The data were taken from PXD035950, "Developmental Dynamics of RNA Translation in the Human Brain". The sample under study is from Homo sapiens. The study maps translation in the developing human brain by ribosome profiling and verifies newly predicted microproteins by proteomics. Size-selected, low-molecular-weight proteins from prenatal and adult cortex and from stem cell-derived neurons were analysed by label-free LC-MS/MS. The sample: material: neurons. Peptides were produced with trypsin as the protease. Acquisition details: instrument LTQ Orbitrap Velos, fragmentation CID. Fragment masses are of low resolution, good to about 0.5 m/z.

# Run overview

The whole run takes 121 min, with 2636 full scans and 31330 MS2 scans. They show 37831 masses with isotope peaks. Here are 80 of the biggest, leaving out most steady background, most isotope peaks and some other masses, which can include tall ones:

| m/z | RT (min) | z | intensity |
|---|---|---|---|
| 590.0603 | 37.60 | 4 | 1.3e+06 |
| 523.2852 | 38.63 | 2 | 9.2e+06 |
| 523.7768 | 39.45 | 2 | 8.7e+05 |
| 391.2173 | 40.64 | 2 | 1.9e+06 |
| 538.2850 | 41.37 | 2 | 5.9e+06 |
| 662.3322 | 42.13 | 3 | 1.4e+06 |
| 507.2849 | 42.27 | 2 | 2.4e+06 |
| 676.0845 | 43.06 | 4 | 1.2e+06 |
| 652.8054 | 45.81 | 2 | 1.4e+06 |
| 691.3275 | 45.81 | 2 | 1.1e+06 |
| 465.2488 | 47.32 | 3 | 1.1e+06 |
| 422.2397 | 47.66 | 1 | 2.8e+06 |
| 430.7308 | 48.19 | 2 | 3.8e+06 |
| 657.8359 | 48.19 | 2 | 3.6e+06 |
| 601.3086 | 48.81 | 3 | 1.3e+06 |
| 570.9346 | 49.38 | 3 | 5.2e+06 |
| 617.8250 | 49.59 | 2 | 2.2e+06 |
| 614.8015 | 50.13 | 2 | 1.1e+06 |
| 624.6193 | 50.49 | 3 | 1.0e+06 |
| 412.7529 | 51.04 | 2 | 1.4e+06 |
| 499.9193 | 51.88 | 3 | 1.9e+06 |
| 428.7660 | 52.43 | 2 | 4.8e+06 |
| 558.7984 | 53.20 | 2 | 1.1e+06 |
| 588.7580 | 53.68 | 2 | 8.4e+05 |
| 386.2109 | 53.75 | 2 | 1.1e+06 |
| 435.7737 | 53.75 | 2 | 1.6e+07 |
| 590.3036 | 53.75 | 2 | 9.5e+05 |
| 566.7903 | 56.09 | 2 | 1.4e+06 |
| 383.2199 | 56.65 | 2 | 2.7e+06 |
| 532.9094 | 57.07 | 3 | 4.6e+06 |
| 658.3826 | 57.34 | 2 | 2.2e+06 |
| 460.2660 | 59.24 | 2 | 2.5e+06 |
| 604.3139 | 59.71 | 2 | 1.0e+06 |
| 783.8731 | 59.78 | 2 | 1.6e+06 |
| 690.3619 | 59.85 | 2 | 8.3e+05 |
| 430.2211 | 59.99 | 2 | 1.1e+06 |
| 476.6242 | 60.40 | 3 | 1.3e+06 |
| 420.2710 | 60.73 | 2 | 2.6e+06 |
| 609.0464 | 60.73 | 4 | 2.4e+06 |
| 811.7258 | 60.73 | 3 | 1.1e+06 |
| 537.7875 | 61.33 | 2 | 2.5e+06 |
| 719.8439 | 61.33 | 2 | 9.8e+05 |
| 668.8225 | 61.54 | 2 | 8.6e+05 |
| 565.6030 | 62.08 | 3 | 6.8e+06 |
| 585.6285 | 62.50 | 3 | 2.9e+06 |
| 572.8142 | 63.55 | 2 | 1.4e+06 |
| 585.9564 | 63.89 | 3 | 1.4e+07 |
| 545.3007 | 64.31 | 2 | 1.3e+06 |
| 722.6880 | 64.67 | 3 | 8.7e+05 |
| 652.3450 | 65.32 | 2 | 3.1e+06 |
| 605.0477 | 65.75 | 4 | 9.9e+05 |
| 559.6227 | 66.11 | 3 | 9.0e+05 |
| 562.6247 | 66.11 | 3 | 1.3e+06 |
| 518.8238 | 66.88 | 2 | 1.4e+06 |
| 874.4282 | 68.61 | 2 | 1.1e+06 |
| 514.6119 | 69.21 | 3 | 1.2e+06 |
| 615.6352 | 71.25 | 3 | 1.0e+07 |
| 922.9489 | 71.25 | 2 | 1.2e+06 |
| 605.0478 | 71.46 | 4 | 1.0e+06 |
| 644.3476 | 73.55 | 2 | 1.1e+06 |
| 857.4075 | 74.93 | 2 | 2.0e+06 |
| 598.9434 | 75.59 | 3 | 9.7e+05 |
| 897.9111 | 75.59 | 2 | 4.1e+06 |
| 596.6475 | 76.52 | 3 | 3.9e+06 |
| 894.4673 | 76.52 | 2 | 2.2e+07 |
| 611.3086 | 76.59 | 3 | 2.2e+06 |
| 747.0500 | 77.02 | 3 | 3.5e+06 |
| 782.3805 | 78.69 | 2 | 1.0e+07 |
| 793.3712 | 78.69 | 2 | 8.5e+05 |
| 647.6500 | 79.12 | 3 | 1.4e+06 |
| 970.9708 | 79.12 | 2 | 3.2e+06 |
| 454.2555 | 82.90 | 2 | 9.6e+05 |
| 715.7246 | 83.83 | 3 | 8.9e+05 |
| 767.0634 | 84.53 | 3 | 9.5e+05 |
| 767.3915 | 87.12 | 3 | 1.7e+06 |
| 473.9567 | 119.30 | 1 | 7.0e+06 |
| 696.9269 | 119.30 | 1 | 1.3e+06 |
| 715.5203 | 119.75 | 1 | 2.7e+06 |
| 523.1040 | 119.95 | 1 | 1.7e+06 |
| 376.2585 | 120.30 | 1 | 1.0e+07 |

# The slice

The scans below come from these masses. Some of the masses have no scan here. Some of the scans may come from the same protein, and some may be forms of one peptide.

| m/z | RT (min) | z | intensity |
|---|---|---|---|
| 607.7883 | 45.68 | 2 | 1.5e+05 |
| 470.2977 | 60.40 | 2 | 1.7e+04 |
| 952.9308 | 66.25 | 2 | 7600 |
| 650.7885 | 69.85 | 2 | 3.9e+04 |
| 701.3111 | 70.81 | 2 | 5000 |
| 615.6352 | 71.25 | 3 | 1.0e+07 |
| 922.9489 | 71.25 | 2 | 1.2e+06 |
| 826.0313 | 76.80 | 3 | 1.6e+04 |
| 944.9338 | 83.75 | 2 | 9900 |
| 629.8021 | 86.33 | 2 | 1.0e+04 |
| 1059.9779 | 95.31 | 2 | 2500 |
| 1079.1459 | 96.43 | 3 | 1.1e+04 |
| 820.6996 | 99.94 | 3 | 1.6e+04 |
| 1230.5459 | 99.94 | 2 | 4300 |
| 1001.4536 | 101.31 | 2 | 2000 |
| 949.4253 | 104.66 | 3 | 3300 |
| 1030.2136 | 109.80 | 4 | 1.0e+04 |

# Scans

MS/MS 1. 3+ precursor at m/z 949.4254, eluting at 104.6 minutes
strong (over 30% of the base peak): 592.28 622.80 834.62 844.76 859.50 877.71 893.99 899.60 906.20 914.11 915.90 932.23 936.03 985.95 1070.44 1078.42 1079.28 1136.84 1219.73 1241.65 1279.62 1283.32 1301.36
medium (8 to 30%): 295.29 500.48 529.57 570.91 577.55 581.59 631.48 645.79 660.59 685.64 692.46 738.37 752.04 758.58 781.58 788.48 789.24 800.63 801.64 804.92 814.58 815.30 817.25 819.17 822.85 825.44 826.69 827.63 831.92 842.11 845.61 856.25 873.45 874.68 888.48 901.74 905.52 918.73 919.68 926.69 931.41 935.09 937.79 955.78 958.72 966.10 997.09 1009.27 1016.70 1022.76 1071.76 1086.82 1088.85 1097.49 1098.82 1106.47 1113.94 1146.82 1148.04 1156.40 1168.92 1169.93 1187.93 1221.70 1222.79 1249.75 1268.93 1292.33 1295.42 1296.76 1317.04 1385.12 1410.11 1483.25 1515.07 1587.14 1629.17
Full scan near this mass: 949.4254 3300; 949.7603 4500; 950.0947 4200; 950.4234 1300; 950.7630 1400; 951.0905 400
Ranking: {"SLGQNPTEAELQDMINEVDADGNGTID": "60%", "something unlisted": "40%"}
Explained peaks:
  877.71 y9
  1219.73 y12
  500.48 b5
  827.63 b8
  1268.93 b12
  1515.07 b14
  814.58 b15^2
  936.03 b17^2
  985.95 b18^2
  1221.70 b23^2
  958.72 y10-H2O

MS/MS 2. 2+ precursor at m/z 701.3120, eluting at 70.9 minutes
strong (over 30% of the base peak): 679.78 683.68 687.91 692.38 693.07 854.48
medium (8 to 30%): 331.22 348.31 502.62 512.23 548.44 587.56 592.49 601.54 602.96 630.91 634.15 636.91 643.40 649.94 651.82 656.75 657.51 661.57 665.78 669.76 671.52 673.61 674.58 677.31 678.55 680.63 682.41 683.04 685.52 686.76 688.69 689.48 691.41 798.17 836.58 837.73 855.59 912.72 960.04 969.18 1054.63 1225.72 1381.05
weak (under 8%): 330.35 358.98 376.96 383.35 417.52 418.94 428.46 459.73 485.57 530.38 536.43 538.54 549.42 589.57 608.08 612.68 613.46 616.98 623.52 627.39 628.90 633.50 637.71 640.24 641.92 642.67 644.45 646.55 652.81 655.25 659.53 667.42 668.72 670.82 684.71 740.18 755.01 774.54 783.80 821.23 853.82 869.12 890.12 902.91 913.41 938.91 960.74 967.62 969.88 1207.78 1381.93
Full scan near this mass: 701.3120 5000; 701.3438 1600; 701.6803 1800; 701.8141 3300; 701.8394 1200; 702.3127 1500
Ranking: {"EAFSLFDKDGDGT": "99%"}
Explained peaks:
  854.48 y8
  1054.63 y10
  601.54 y11^2
  636.91 y12^2
  348.31 b3
  548.44 b5
  1225.72 b11
  530.38 b5-H2O
  677.31 b6-H2O
  331.22 y4-H2O or b3-NH3
  592.49 y6 or y11-H2O^2
  692.38 parent-H2O^2
  855.59 y8 M+1

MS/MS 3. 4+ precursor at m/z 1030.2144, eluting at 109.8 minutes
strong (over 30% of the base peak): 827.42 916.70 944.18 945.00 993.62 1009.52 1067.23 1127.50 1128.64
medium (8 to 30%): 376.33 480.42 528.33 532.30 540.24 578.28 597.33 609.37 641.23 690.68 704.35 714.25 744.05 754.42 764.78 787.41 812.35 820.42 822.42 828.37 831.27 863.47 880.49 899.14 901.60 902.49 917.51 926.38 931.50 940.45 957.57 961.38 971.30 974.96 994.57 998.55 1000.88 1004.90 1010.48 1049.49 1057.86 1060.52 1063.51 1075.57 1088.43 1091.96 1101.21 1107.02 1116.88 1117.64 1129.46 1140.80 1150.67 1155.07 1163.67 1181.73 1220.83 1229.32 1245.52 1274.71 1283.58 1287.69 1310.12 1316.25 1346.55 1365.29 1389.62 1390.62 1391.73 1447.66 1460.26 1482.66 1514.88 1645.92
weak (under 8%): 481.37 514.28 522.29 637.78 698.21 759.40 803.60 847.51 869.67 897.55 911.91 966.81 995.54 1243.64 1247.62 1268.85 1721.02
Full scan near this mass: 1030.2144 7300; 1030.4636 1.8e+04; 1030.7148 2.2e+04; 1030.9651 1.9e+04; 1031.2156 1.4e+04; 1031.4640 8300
Ranking: {"SLGQNPTEAELQDM(+15.99)INEVDADGNGTIDFPEFLTMM(+31.99)AR": "20%", "SLGQNPTEAELQDM(+15.99)INEVDADGNGTIDFPEFLTM(+31.99)MAR": "20%", "something unlisted": "60%"}
Explained peaks, taking the likeliest candidate:
  540.24 y4
  641.23 y5
  754.42 y6
  901.60 y7
  1127.50 y9
  1274.71 y10
  637.78 y10^2
  1389.62 y11
  916.70 y16^2
  1009.52 y18^2
  1067.23 y19^2
  1116.88 y20^2
  597.33 b6
  698.21 b7
  827.42 b8
  514.28 b10^2
  1268.85 b12
  944.18 b17^2
  993.62 b18^2
  1365.29 b26^2
  522.29 y4-H2O
  880.49 b9-H2O
  1163.67 b22-H2O^2
  828.37 b8 M+1
  902.49 y7 M+1
  1128.64 y9 M+1

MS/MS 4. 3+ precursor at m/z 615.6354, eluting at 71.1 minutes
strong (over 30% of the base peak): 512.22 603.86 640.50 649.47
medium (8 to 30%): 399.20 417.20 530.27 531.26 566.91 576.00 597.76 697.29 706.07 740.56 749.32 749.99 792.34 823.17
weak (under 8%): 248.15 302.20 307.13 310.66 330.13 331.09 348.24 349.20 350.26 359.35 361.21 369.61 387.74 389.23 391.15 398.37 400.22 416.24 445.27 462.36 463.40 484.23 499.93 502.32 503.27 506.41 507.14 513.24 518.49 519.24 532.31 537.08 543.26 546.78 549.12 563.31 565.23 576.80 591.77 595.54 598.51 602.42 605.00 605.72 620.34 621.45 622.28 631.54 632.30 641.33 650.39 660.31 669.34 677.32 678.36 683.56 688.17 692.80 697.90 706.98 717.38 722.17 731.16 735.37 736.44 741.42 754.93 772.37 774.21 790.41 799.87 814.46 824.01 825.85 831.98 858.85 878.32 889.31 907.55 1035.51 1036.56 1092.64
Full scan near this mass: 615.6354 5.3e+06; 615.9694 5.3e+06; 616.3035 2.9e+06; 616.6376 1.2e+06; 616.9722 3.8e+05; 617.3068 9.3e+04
Ranking: {"EAFSLFDKDGDGTITTK": "99%"}
Explained peaks:
  349.20 y3
  462.36 y4
  735.37 y7
  907.55 y9
  576.00 y11^2
  649.47 y12^2
  706.07 y13^2
  823.17 y15^2
  717.38 y7-H2O
  640.50 y12-H2O^2
  330.13 b3-H2O
  417.20 b4-H2O
  530.27 b5-H2O
  677.32 b6-H2O
  566.91 y11-H2O^2 or y16-H2O^3
  697.29 y13-H2O^2 or y13-NH3^2
  740.56 y14-H2O^2 or b14-NH3^2
  749.32 y14^2 or b14^2
  792.34 y8 or b7-H2O
  736.44 y7 M+1

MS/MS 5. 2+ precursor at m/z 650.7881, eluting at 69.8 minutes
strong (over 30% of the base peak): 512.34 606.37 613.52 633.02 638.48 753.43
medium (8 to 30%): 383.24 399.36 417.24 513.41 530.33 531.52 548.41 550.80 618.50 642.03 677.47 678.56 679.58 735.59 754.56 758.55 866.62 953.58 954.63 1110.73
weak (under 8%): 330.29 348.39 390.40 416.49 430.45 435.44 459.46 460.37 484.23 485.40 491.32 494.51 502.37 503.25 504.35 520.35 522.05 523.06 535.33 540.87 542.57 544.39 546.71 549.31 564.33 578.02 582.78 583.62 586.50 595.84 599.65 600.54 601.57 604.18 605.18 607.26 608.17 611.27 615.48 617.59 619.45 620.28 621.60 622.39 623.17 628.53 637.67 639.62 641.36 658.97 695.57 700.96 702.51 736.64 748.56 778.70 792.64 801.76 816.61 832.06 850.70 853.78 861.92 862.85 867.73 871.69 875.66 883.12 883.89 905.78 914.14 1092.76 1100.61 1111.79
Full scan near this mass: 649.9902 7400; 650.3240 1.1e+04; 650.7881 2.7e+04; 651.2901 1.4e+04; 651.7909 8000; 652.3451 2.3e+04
Relative to scan 2, this peptide measures about 101.05 Da lighter. The peaks in common include scan 2's b5. Moved by the same mass, divided by the ion's charge: scan 2's y8 to 753.43 (y7 here), y10 to 953.58 (y9 here), y11^2 to 550.80 (y10^2 here).
Ranking: {"EAFSLFDKDGDG": "99%"}
Explained peaks:
  491.32 y5
  606.37 y6
  753.43 y7
  866.62 y8
  953.58 y9
  1100.61 y10
  550.80 y10^2
  548.41 b5
  1110.73 b10
  613.52 b11^2
  330.29 b3-H2O
  417.24 b4-H2O
  530.33 b5-H2O
  677.47 b6-H2O
  520.35 a5
  642.03 parent-H2O^2
  607.26 y6 M+1
  754.56 y7 M+1
  867.73 y8 M+1
  954.63 y9 M+1
  1111.79 b10 M+1

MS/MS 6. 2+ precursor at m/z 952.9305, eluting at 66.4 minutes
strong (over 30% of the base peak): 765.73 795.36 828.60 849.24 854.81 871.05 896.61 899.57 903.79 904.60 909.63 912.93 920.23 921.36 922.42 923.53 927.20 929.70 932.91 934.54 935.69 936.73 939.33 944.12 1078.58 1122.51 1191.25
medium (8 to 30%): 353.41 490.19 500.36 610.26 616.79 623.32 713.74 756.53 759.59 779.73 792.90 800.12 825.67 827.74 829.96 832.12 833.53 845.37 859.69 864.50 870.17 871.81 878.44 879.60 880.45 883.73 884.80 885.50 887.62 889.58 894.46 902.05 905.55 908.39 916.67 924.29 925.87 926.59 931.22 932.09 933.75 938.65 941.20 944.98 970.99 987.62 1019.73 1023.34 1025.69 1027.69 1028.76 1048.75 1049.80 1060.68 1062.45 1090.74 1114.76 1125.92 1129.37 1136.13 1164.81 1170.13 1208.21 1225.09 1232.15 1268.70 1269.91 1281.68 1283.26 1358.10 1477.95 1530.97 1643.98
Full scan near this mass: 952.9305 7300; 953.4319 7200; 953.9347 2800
Ranking: {"SLGQNPTEAELQDM(+15.99)INE": "40%", "something unlisted": "60%"}
Explained peaks:
  878.44 y7
  1078.58 y9
  500.36 b5
  1268.70 b12
  880.45 b9-H2O
  1122.51 b11-H2O
  944.12 parent-H2O^2
  879.60 y7 M+1

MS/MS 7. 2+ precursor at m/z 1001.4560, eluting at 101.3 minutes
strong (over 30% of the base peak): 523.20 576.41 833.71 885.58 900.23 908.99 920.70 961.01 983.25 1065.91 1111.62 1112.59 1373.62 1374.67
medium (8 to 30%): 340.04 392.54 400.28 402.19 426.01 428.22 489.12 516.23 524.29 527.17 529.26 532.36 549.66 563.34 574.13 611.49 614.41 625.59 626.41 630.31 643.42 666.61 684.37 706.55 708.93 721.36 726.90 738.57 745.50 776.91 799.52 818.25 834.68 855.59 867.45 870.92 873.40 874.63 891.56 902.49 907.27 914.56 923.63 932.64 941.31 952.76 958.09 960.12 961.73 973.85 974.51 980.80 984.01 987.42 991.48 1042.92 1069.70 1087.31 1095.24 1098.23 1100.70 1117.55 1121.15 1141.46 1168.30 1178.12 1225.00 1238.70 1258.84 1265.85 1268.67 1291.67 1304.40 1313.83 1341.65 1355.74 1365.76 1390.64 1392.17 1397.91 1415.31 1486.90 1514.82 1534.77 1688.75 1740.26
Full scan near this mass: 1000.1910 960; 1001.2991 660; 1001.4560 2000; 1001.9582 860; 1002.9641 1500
Ranking: {"ADGNGTIDFPEFLTMM(+15.99)AR": "45%", "ADGNGTIDFPEFLTM(+15.99)MAR": "45%"}
Explained peaks, taking the likeliest candidate:
  738.57 y6
  885.58 y7
  1111.62 y9
  1258.84 y10
  1373.62 y11
  1486.90 y12
  516.23 b6
  891.56 b9
  1117.55 b11
  1355.74 y11-H2O
  611.49 b7-H2O
  873.40 b9-H2O
  1112.59 y9 M+1
  1374.67 y11 M+1

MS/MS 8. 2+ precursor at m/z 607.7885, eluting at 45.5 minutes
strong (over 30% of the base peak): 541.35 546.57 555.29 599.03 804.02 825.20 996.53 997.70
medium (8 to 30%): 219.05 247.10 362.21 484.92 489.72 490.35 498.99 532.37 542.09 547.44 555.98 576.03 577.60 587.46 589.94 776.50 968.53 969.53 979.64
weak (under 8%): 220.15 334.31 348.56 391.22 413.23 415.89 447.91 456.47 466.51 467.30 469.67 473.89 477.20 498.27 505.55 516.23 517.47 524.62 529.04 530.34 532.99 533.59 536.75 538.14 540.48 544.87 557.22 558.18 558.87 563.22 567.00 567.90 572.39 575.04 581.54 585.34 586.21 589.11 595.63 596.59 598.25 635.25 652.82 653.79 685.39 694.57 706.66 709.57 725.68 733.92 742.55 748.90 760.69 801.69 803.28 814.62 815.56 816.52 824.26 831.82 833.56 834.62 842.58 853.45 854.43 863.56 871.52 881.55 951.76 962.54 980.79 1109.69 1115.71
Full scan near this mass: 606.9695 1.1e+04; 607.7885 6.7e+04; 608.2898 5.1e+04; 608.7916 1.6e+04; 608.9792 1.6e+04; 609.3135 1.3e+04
Ranking: {"VFDKDGNGYIS": "99%"}
Explained peaks:
  853.45 y8
  968.53 y9
  484.92 y9^2
  247.10 b2
  362.21 b3
  490.35 b4
  776.50 b7
  833.56 b8
  996.53 b9
  498.99 b9^2
  1109.69 b10
  555.29 b10^2
  587.46 b5-H2O
  334.31 a3
  219.05 y2 or a2
  599.03 parent-H2O^2
  854.43 y8 M+1
  969.53 y9 M+1
  997.70 b9 M+1

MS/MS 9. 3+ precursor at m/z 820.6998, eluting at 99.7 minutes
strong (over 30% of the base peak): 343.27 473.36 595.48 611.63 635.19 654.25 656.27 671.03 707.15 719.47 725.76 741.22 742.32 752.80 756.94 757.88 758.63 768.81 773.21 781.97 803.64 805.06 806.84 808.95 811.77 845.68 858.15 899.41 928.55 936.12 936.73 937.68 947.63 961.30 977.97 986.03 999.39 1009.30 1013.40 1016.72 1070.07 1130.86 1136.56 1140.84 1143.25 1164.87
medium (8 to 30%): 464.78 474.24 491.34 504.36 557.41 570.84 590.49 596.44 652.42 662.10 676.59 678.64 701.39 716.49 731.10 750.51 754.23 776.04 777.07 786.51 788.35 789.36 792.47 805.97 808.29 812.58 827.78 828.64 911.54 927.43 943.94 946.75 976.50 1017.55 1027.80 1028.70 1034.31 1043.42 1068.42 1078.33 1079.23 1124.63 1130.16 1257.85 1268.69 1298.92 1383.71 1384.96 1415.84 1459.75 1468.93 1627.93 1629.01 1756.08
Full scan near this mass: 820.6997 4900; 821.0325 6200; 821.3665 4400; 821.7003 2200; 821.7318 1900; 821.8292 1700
Ranking: {"SLGQNPTEAELQDMINEVDADGN": "90%"}
Explained peaks:
  491.34 y5
  719.47 y7
  570.84 b11^2
  1268.69 b12
  635.19 b12^2
  1383.71 b13
  757.88 b14^2
  1627.93 b15
  936.12 b17^2
  1043.42 b19^2
  1164.87 b22^2
  976.50 b18-H2O^2
  1629.01 b15 M+1

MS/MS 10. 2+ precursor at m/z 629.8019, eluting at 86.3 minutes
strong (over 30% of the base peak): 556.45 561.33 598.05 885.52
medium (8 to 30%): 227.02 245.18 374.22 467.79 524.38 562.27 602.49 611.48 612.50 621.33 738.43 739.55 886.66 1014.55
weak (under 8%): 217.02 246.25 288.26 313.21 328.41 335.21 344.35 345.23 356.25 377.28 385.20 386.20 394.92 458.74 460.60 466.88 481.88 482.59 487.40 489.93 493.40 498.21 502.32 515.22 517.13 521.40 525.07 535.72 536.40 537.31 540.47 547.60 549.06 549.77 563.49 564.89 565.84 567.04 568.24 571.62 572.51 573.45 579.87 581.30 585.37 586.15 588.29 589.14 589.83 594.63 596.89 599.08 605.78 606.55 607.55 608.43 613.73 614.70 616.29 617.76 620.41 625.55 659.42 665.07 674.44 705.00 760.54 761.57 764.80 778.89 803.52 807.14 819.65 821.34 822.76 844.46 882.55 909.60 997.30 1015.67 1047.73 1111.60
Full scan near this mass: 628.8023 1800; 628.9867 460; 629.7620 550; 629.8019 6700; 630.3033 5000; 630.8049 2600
Ranking: {"FPEFLTM(+15.99)MAR": "95%"}
Explained peaks:
  246.25 y2
  377.28 y3
  524.38 y4
  738.43 y6
  885.52 y7
  1014.55 y8
  1111.60 y9
  556.45 y9^2
  245.18 b2
  374.22 b3
  521.40 b4
  882.55 b7
  356.25 b3-H2O
  493.40 a4
  739.55 y6 M+1
  886.66 y7 M+1
  1015.67 y8 M+1

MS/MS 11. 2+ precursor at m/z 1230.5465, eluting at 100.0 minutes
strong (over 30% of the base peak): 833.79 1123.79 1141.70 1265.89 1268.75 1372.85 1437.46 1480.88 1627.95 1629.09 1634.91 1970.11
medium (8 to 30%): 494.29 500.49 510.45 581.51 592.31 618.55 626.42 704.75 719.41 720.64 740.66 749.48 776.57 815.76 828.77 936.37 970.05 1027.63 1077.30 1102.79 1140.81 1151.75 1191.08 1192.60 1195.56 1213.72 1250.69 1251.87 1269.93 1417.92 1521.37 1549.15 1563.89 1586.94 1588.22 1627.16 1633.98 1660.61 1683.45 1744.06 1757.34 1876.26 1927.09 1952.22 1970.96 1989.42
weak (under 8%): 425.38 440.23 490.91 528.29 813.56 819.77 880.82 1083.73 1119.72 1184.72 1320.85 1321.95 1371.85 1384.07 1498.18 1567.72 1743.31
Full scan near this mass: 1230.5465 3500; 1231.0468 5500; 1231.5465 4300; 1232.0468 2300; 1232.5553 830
The same neutral mass as scan 9, at another charge and at about the same time. Recurring here: that scan's b12, b15 and y7.
Ranking: {"SLGQNPTEAELQDMINEVDADGN": "75%", "something unlisted": "25%"}
Explained peaks:
  719.41 y7
  1192.60 y11
  1320.85 y12
  1633.98 y15
  500.49 b5
  1027.63 b10
  1140.81 b11
  1268.75 b12
  1627.95 b15
  1970.11 b18
  1250.69 b12-H2O
  1269.93 b12 M+1
  1321.95 y12 M+1
  1970.96 b18 M+1

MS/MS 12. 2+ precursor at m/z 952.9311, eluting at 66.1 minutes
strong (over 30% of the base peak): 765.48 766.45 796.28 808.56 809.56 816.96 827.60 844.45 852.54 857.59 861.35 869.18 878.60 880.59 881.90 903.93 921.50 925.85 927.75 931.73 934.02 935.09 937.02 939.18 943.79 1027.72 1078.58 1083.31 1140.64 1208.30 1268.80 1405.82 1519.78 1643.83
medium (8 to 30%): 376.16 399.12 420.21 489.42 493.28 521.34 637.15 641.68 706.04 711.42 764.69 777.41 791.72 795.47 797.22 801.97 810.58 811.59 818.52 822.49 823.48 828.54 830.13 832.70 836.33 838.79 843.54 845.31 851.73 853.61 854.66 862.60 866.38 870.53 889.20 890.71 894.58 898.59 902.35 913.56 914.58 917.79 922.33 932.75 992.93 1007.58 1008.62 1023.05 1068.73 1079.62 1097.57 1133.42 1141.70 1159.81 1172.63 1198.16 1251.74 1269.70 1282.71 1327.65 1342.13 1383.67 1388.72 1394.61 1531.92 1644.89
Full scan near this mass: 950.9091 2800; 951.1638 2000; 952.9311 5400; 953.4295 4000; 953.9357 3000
Ranking: {"SLGQNPTEAELQDM(+15.99)INE": "99%"}
Explained peaks:
  637.15 y5
  765.48 y6
  878.60 y7
  1007.58 y8
  1078.58 y9
  1405.82 y12
  1519.78 y13
  827.60 b8
  898.59 b9
  1027.72 b10
  1140.64 b11
  1268.80 b12
  1383.67 b13
  1643.83 b15
  1388.72 y12-NH3
  880.59 b9-H2O
  1251.74 b12-NH3
  943.79 parent-H2O^2
  828.54 b8 M+1
  1079.62 y9 M+1
  1141.70 b11 M+1
  1269.70 b12 M+1
  1644.89 b15 M+1

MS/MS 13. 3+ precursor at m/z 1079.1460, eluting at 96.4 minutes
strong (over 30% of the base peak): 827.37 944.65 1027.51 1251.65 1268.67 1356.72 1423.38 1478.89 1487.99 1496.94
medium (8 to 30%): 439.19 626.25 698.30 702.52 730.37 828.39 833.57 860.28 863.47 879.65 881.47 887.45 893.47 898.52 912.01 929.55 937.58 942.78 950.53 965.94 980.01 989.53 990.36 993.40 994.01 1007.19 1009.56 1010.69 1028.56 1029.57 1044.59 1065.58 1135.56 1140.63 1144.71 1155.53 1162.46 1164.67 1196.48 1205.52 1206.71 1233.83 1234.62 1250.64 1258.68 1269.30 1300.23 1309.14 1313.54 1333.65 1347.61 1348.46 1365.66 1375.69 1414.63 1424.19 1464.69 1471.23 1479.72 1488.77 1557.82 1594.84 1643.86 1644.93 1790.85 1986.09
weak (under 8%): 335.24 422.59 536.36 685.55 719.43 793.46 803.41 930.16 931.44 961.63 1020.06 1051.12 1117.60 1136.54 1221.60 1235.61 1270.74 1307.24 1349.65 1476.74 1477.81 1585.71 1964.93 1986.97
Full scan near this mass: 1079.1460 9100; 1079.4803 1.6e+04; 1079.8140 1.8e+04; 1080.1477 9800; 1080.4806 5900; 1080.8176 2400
Compared with scan 12, the neutral mass is about 1330.57 Da heavier. Recurring here: scan 12's b8, b9, b10, b11, b12 and b15.
Ranking: {"SLGQNPTEAELQDM(+15.99)INEVDADGNGTIDFPE": "90%"}
Explained peaks:
  1135.56 y11
  1250.64 y12
  1478.89 y14
  698.30 b7
  827.37 b8
  898.52 b9
  1027.51 b10
  1140.63 b11
  1268.67 b12
  1643.86 b15
  879.65 b16^2
  1986.09 b18
  993.40 b18^2
  1051.12 b19^2
  931.44 y9-H2O
  1117.60 y11-H2O
  881.47 b9-NH3
  1009.56 b10-H2O
  1251.65 b12-NH3
  828.39 b8 M+1
  1028.56 b10 M+1
  1136.54 y11 M+1
  1479.72 y14 M+1
  1644.93 b15 M+1
  1986.97 b18 M+1

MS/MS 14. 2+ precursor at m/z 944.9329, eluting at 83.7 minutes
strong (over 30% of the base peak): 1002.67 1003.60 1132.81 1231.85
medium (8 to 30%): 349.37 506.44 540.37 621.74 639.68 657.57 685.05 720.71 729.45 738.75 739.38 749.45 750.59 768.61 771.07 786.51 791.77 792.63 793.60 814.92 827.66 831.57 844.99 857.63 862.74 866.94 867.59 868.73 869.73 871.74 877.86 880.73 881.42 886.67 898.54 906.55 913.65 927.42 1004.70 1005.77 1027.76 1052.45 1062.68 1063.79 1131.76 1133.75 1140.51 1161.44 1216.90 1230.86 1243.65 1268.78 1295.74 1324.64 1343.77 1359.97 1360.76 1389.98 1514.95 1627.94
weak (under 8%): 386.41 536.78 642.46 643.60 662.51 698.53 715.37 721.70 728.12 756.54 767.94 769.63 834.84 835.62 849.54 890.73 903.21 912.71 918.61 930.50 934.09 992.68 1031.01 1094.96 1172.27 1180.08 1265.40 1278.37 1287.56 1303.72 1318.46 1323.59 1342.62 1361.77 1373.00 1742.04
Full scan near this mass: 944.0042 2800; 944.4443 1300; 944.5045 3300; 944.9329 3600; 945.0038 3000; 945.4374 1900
Compared with scan 12, the neutral mass is about 16.00 Da lighter. Shared peaks include scan 12's b8, b9, b10 and b12. Moved by the same mass: that scan's b15 to 1627.94, y6 to 749.45, y7 to 862.74, y9 to 1062.68, y12 to 1389.98.
Ranking: {"SLGQNPTEAELQDMINE": "90%"}
Explained peaks:
  506.44 y4
  749.45 y6
  862.74 y7
  1062.68 y9
  1389.98 y12
  386.41 b4
  698.53 b7
  827.66 b8
  898.54 b9
  1027.76 b10
  1268.78 b12
  1514.95 b14
  1627.94 b15
  1742.04 b16
  880.73 b9-H2O
  1063.79 y9 M+1

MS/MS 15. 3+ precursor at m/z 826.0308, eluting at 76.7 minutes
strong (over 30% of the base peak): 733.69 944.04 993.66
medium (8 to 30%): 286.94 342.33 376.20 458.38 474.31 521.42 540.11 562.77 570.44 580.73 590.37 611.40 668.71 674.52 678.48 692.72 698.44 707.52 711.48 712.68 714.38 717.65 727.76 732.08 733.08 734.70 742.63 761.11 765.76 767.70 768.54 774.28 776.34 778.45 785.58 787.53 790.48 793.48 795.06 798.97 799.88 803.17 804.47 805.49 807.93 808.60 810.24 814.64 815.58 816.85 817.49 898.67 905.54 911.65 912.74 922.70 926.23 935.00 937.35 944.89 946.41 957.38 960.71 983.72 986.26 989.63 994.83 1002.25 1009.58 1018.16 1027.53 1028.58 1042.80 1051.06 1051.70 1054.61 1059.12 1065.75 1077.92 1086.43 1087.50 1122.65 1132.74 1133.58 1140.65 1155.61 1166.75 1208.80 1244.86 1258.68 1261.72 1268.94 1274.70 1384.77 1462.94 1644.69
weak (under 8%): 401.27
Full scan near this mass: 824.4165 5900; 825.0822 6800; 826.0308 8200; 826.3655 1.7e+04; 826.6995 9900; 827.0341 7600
Against scan 9, the neutral mass is about 15.99 Da heavier. Moved by the same mass, divided by the ion's charge: that scan's b14^2 to 765.76, b17^2 to 944.04, b19^2 to 1051.06.
Ranking: {"SLGQNPTEAELQDM(+15.99)INEVDADGN": "90%"}
Explained peaks:
  376.20 y4
  590.37 y6
  946.41 y9
  698.44 b7
  1027.53 b10
  1140.65 b11
  765.76 b14^2
  944.04 b17^2
  993.66 b18^2
  1051.06 b19^2
  1086.43 b20^2
  1028.58 b10 M+1

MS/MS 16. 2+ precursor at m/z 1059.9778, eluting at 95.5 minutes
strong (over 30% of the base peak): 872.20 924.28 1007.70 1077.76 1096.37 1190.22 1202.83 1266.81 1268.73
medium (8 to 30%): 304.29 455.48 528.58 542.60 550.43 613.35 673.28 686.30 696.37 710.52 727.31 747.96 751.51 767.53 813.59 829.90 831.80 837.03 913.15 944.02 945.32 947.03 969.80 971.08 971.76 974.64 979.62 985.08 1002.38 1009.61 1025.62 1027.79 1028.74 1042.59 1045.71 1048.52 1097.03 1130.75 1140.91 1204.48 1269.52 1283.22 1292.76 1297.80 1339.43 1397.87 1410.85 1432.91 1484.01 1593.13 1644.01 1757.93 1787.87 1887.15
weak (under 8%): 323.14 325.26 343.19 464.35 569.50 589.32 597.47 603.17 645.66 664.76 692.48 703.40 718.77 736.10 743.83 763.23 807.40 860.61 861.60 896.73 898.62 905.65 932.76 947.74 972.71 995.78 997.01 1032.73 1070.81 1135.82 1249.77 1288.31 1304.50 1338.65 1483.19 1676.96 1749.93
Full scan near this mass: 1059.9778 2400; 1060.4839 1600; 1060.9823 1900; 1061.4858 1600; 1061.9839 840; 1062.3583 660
Ranking: {"SLGQNPTEAELQDM(+15.99)INEVD": "50%", "something unlisted": "50%"}
Explained peaks:
  589.32 y5
  979.62 y8
  1292.76 y11
  597.47 b6
  898.62 b9
  1027.79 b10
  1140.91 b11
  1268.73 b12
  1644.01 b15
  1757.93 b16
  1887.15 b17
  1009.61 b10-H2O
  569.50 a6

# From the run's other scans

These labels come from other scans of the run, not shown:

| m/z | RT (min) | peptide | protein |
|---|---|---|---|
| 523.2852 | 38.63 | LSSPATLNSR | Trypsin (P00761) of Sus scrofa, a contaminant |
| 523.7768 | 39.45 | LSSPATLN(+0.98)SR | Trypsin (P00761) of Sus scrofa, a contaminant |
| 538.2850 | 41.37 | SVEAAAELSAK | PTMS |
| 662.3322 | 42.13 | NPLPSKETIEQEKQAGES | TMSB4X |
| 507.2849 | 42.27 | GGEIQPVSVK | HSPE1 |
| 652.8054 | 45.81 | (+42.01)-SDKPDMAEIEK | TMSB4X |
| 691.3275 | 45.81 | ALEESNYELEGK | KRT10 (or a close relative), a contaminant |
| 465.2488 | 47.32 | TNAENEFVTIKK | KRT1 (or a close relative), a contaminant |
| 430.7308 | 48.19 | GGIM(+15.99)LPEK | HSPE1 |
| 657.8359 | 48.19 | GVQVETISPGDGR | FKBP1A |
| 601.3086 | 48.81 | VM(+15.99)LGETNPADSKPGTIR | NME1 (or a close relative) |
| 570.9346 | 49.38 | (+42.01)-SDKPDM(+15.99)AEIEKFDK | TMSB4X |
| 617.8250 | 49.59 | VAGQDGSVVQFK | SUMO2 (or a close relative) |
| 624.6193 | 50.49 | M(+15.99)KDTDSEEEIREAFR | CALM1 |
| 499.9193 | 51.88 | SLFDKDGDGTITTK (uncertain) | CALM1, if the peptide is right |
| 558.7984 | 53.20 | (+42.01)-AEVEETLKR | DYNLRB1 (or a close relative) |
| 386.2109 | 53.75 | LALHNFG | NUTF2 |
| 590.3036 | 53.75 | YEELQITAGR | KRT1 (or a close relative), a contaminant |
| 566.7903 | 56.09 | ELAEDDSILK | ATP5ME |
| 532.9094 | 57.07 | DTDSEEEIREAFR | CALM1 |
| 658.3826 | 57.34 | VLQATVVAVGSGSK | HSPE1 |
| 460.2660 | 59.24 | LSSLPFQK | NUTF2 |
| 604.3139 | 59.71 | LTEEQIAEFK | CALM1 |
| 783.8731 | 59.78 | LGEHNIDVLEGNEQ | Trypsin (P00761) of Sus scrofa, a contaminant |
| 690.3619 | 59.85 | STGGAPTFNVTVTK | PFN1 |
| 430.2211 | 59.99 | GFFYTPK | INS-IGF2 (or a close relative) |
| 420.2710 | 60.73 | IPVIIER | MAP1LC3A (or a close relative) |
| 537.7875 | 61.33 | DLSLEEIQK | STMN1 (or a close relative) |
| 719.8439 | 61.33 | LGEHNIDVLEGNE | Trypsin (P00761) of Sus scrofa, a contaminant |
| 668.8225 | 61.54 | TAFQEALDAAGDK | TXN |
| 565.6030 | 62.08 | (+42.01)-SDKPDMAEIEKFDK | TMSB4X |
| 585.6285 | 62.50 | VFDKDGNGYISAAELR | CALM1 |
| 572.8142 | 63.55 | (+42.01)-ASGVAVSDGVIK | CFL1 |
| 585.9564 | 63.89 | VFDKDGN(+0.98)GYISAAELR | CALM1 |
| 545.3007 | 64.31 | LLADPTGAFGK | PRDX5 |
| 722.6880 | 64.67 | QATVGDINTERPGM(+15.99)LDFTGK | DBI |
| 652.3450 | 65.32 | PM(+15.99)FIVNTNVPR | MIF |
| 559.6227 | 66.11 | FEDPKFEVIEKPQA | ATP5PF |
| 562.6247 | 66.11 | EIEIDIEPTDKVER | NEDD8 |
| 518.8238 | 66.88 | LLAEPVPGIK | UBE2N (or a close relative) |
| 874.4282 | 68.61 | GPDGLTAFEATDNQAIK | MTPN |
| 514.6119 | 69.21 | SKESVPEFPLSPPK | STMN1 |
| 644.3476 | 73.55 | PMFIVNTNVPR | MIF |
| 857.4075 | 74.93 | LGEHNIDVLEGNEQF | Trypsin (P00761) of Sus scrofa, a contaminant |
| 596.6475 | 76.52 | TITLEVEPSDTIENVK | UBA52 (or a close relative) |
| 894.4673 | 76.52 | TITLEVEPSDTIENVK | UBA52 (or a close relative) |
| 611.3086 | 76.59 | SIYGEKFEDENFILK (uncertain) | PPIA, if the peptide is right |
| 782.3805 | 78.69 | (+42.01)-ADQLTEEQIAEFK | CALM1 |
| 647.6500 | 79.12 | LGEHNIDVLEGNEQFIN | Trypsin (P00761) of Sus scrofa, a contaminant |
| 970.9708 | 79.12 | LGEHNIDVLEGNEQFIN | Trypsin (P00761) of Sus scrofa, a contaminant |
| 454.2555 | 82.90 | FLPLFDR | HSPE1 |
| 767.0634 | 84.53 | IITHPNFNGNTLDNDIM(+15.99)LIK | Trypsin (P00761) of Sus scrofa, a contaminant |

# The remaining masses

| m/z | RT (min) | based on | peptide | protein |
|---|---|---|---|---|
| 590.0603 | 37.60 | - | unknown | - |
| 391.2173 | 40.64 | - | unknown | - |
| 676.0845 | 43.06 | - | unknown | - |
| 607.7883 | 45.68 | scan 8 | VFDKDGNGYIS | CALM1 |
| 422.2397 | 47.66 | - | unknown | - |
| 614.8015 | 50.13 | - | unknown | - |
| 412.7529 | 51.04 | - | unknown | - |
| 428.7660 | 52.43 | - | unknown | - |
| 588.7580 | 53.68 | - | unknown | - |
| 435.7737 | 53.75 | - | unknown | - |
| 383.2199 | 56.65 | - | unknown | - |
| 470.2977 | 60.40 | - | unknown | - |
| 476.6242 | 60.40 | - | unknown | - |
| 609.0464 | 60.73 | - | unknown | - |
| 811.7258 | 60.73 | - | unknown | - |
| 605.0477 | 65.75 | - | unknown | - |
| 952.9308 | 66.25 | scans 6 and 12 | SLGQNPTEAELQDM(+15.99)INE | CALM1 |
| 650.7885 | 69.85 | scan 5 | EAFSLFDKDGDG | CALM1 (or a close relative) |
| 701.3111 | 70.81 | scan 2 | EAFSLFDKDGDGT | CALM1 |
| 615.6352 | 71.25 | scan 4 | EAFSLFDKDGDGTITTK | CALM1 |
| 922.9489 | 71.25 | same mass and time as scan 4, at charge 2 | EAFSLFDKDGDGTITTK | CALM1 |
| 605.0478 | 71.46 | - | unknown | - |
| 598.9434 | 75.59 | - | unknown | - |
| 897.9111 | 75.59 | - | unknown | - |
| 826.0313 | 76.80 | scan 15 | SLGQNPTEAELQDM(+15.99)INEVDADGN | CALM1 |
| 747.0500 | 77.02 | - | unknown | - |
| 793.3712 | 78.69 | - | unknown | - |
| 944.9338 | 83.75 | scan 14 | SLGQNPTEAELQDMINE | CALM1 |
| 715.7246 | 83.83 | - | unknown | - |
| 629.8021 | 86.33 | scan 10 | FPEFLTM(+15.99)MAR | CALM1 |
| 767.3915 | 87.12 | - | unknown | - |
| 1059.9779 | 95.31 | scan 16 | SLGQNPTEAELQDM(+15.99)INEVD (only a guess) | CALM1, if the peptide is right |
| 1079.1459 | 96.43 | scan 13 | SLGQNPTEAELQDM(+15.99)INEVDADGNGTIDFPE | CALM1 |
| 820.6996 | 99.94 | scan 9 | SLGQNPTEAELQDMINEVDADGN | CALM1 |
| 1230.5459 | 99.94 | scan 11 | SLGQNPTEAELQDMINEVDADGN (uncertain) | CALM1, if the peptide is right |
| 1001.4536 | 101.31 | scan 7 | ADGNGTIDFPEFLTMM(+15.99)AR (site uncertain) | CALM1 |
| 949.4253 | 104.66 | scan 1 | SLGQNPTEAELQDMINEVDADGNGTID (uncertain) | CALM1, if the peptide is right |
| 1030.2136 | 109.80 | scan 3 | SLGQNPTEAELQDM(+15.99)INEVDADGNGTIDFPEFLTMM(+31.99)AR (only a guess) | CALM1, if the peptide is right |
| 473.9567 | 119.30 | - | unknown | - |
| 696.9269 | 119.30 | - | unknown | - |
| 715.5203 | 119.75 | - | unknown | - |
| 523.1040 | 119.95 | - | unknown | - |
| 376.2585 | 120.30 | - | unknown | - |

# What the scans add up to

- Scans 2, 4, 5, 7, 8, 9, 10, 12, 13, 14 and 15: 9 peptides of Calmodulin-1 (CALM1, P0DP23). These scans cover residues 15-31, 39-75 and 92-102 of its 149 residues. 1 of the peptides could also come from a close relative. Scans 1, 3, 6, 11 and 16 may belong here too.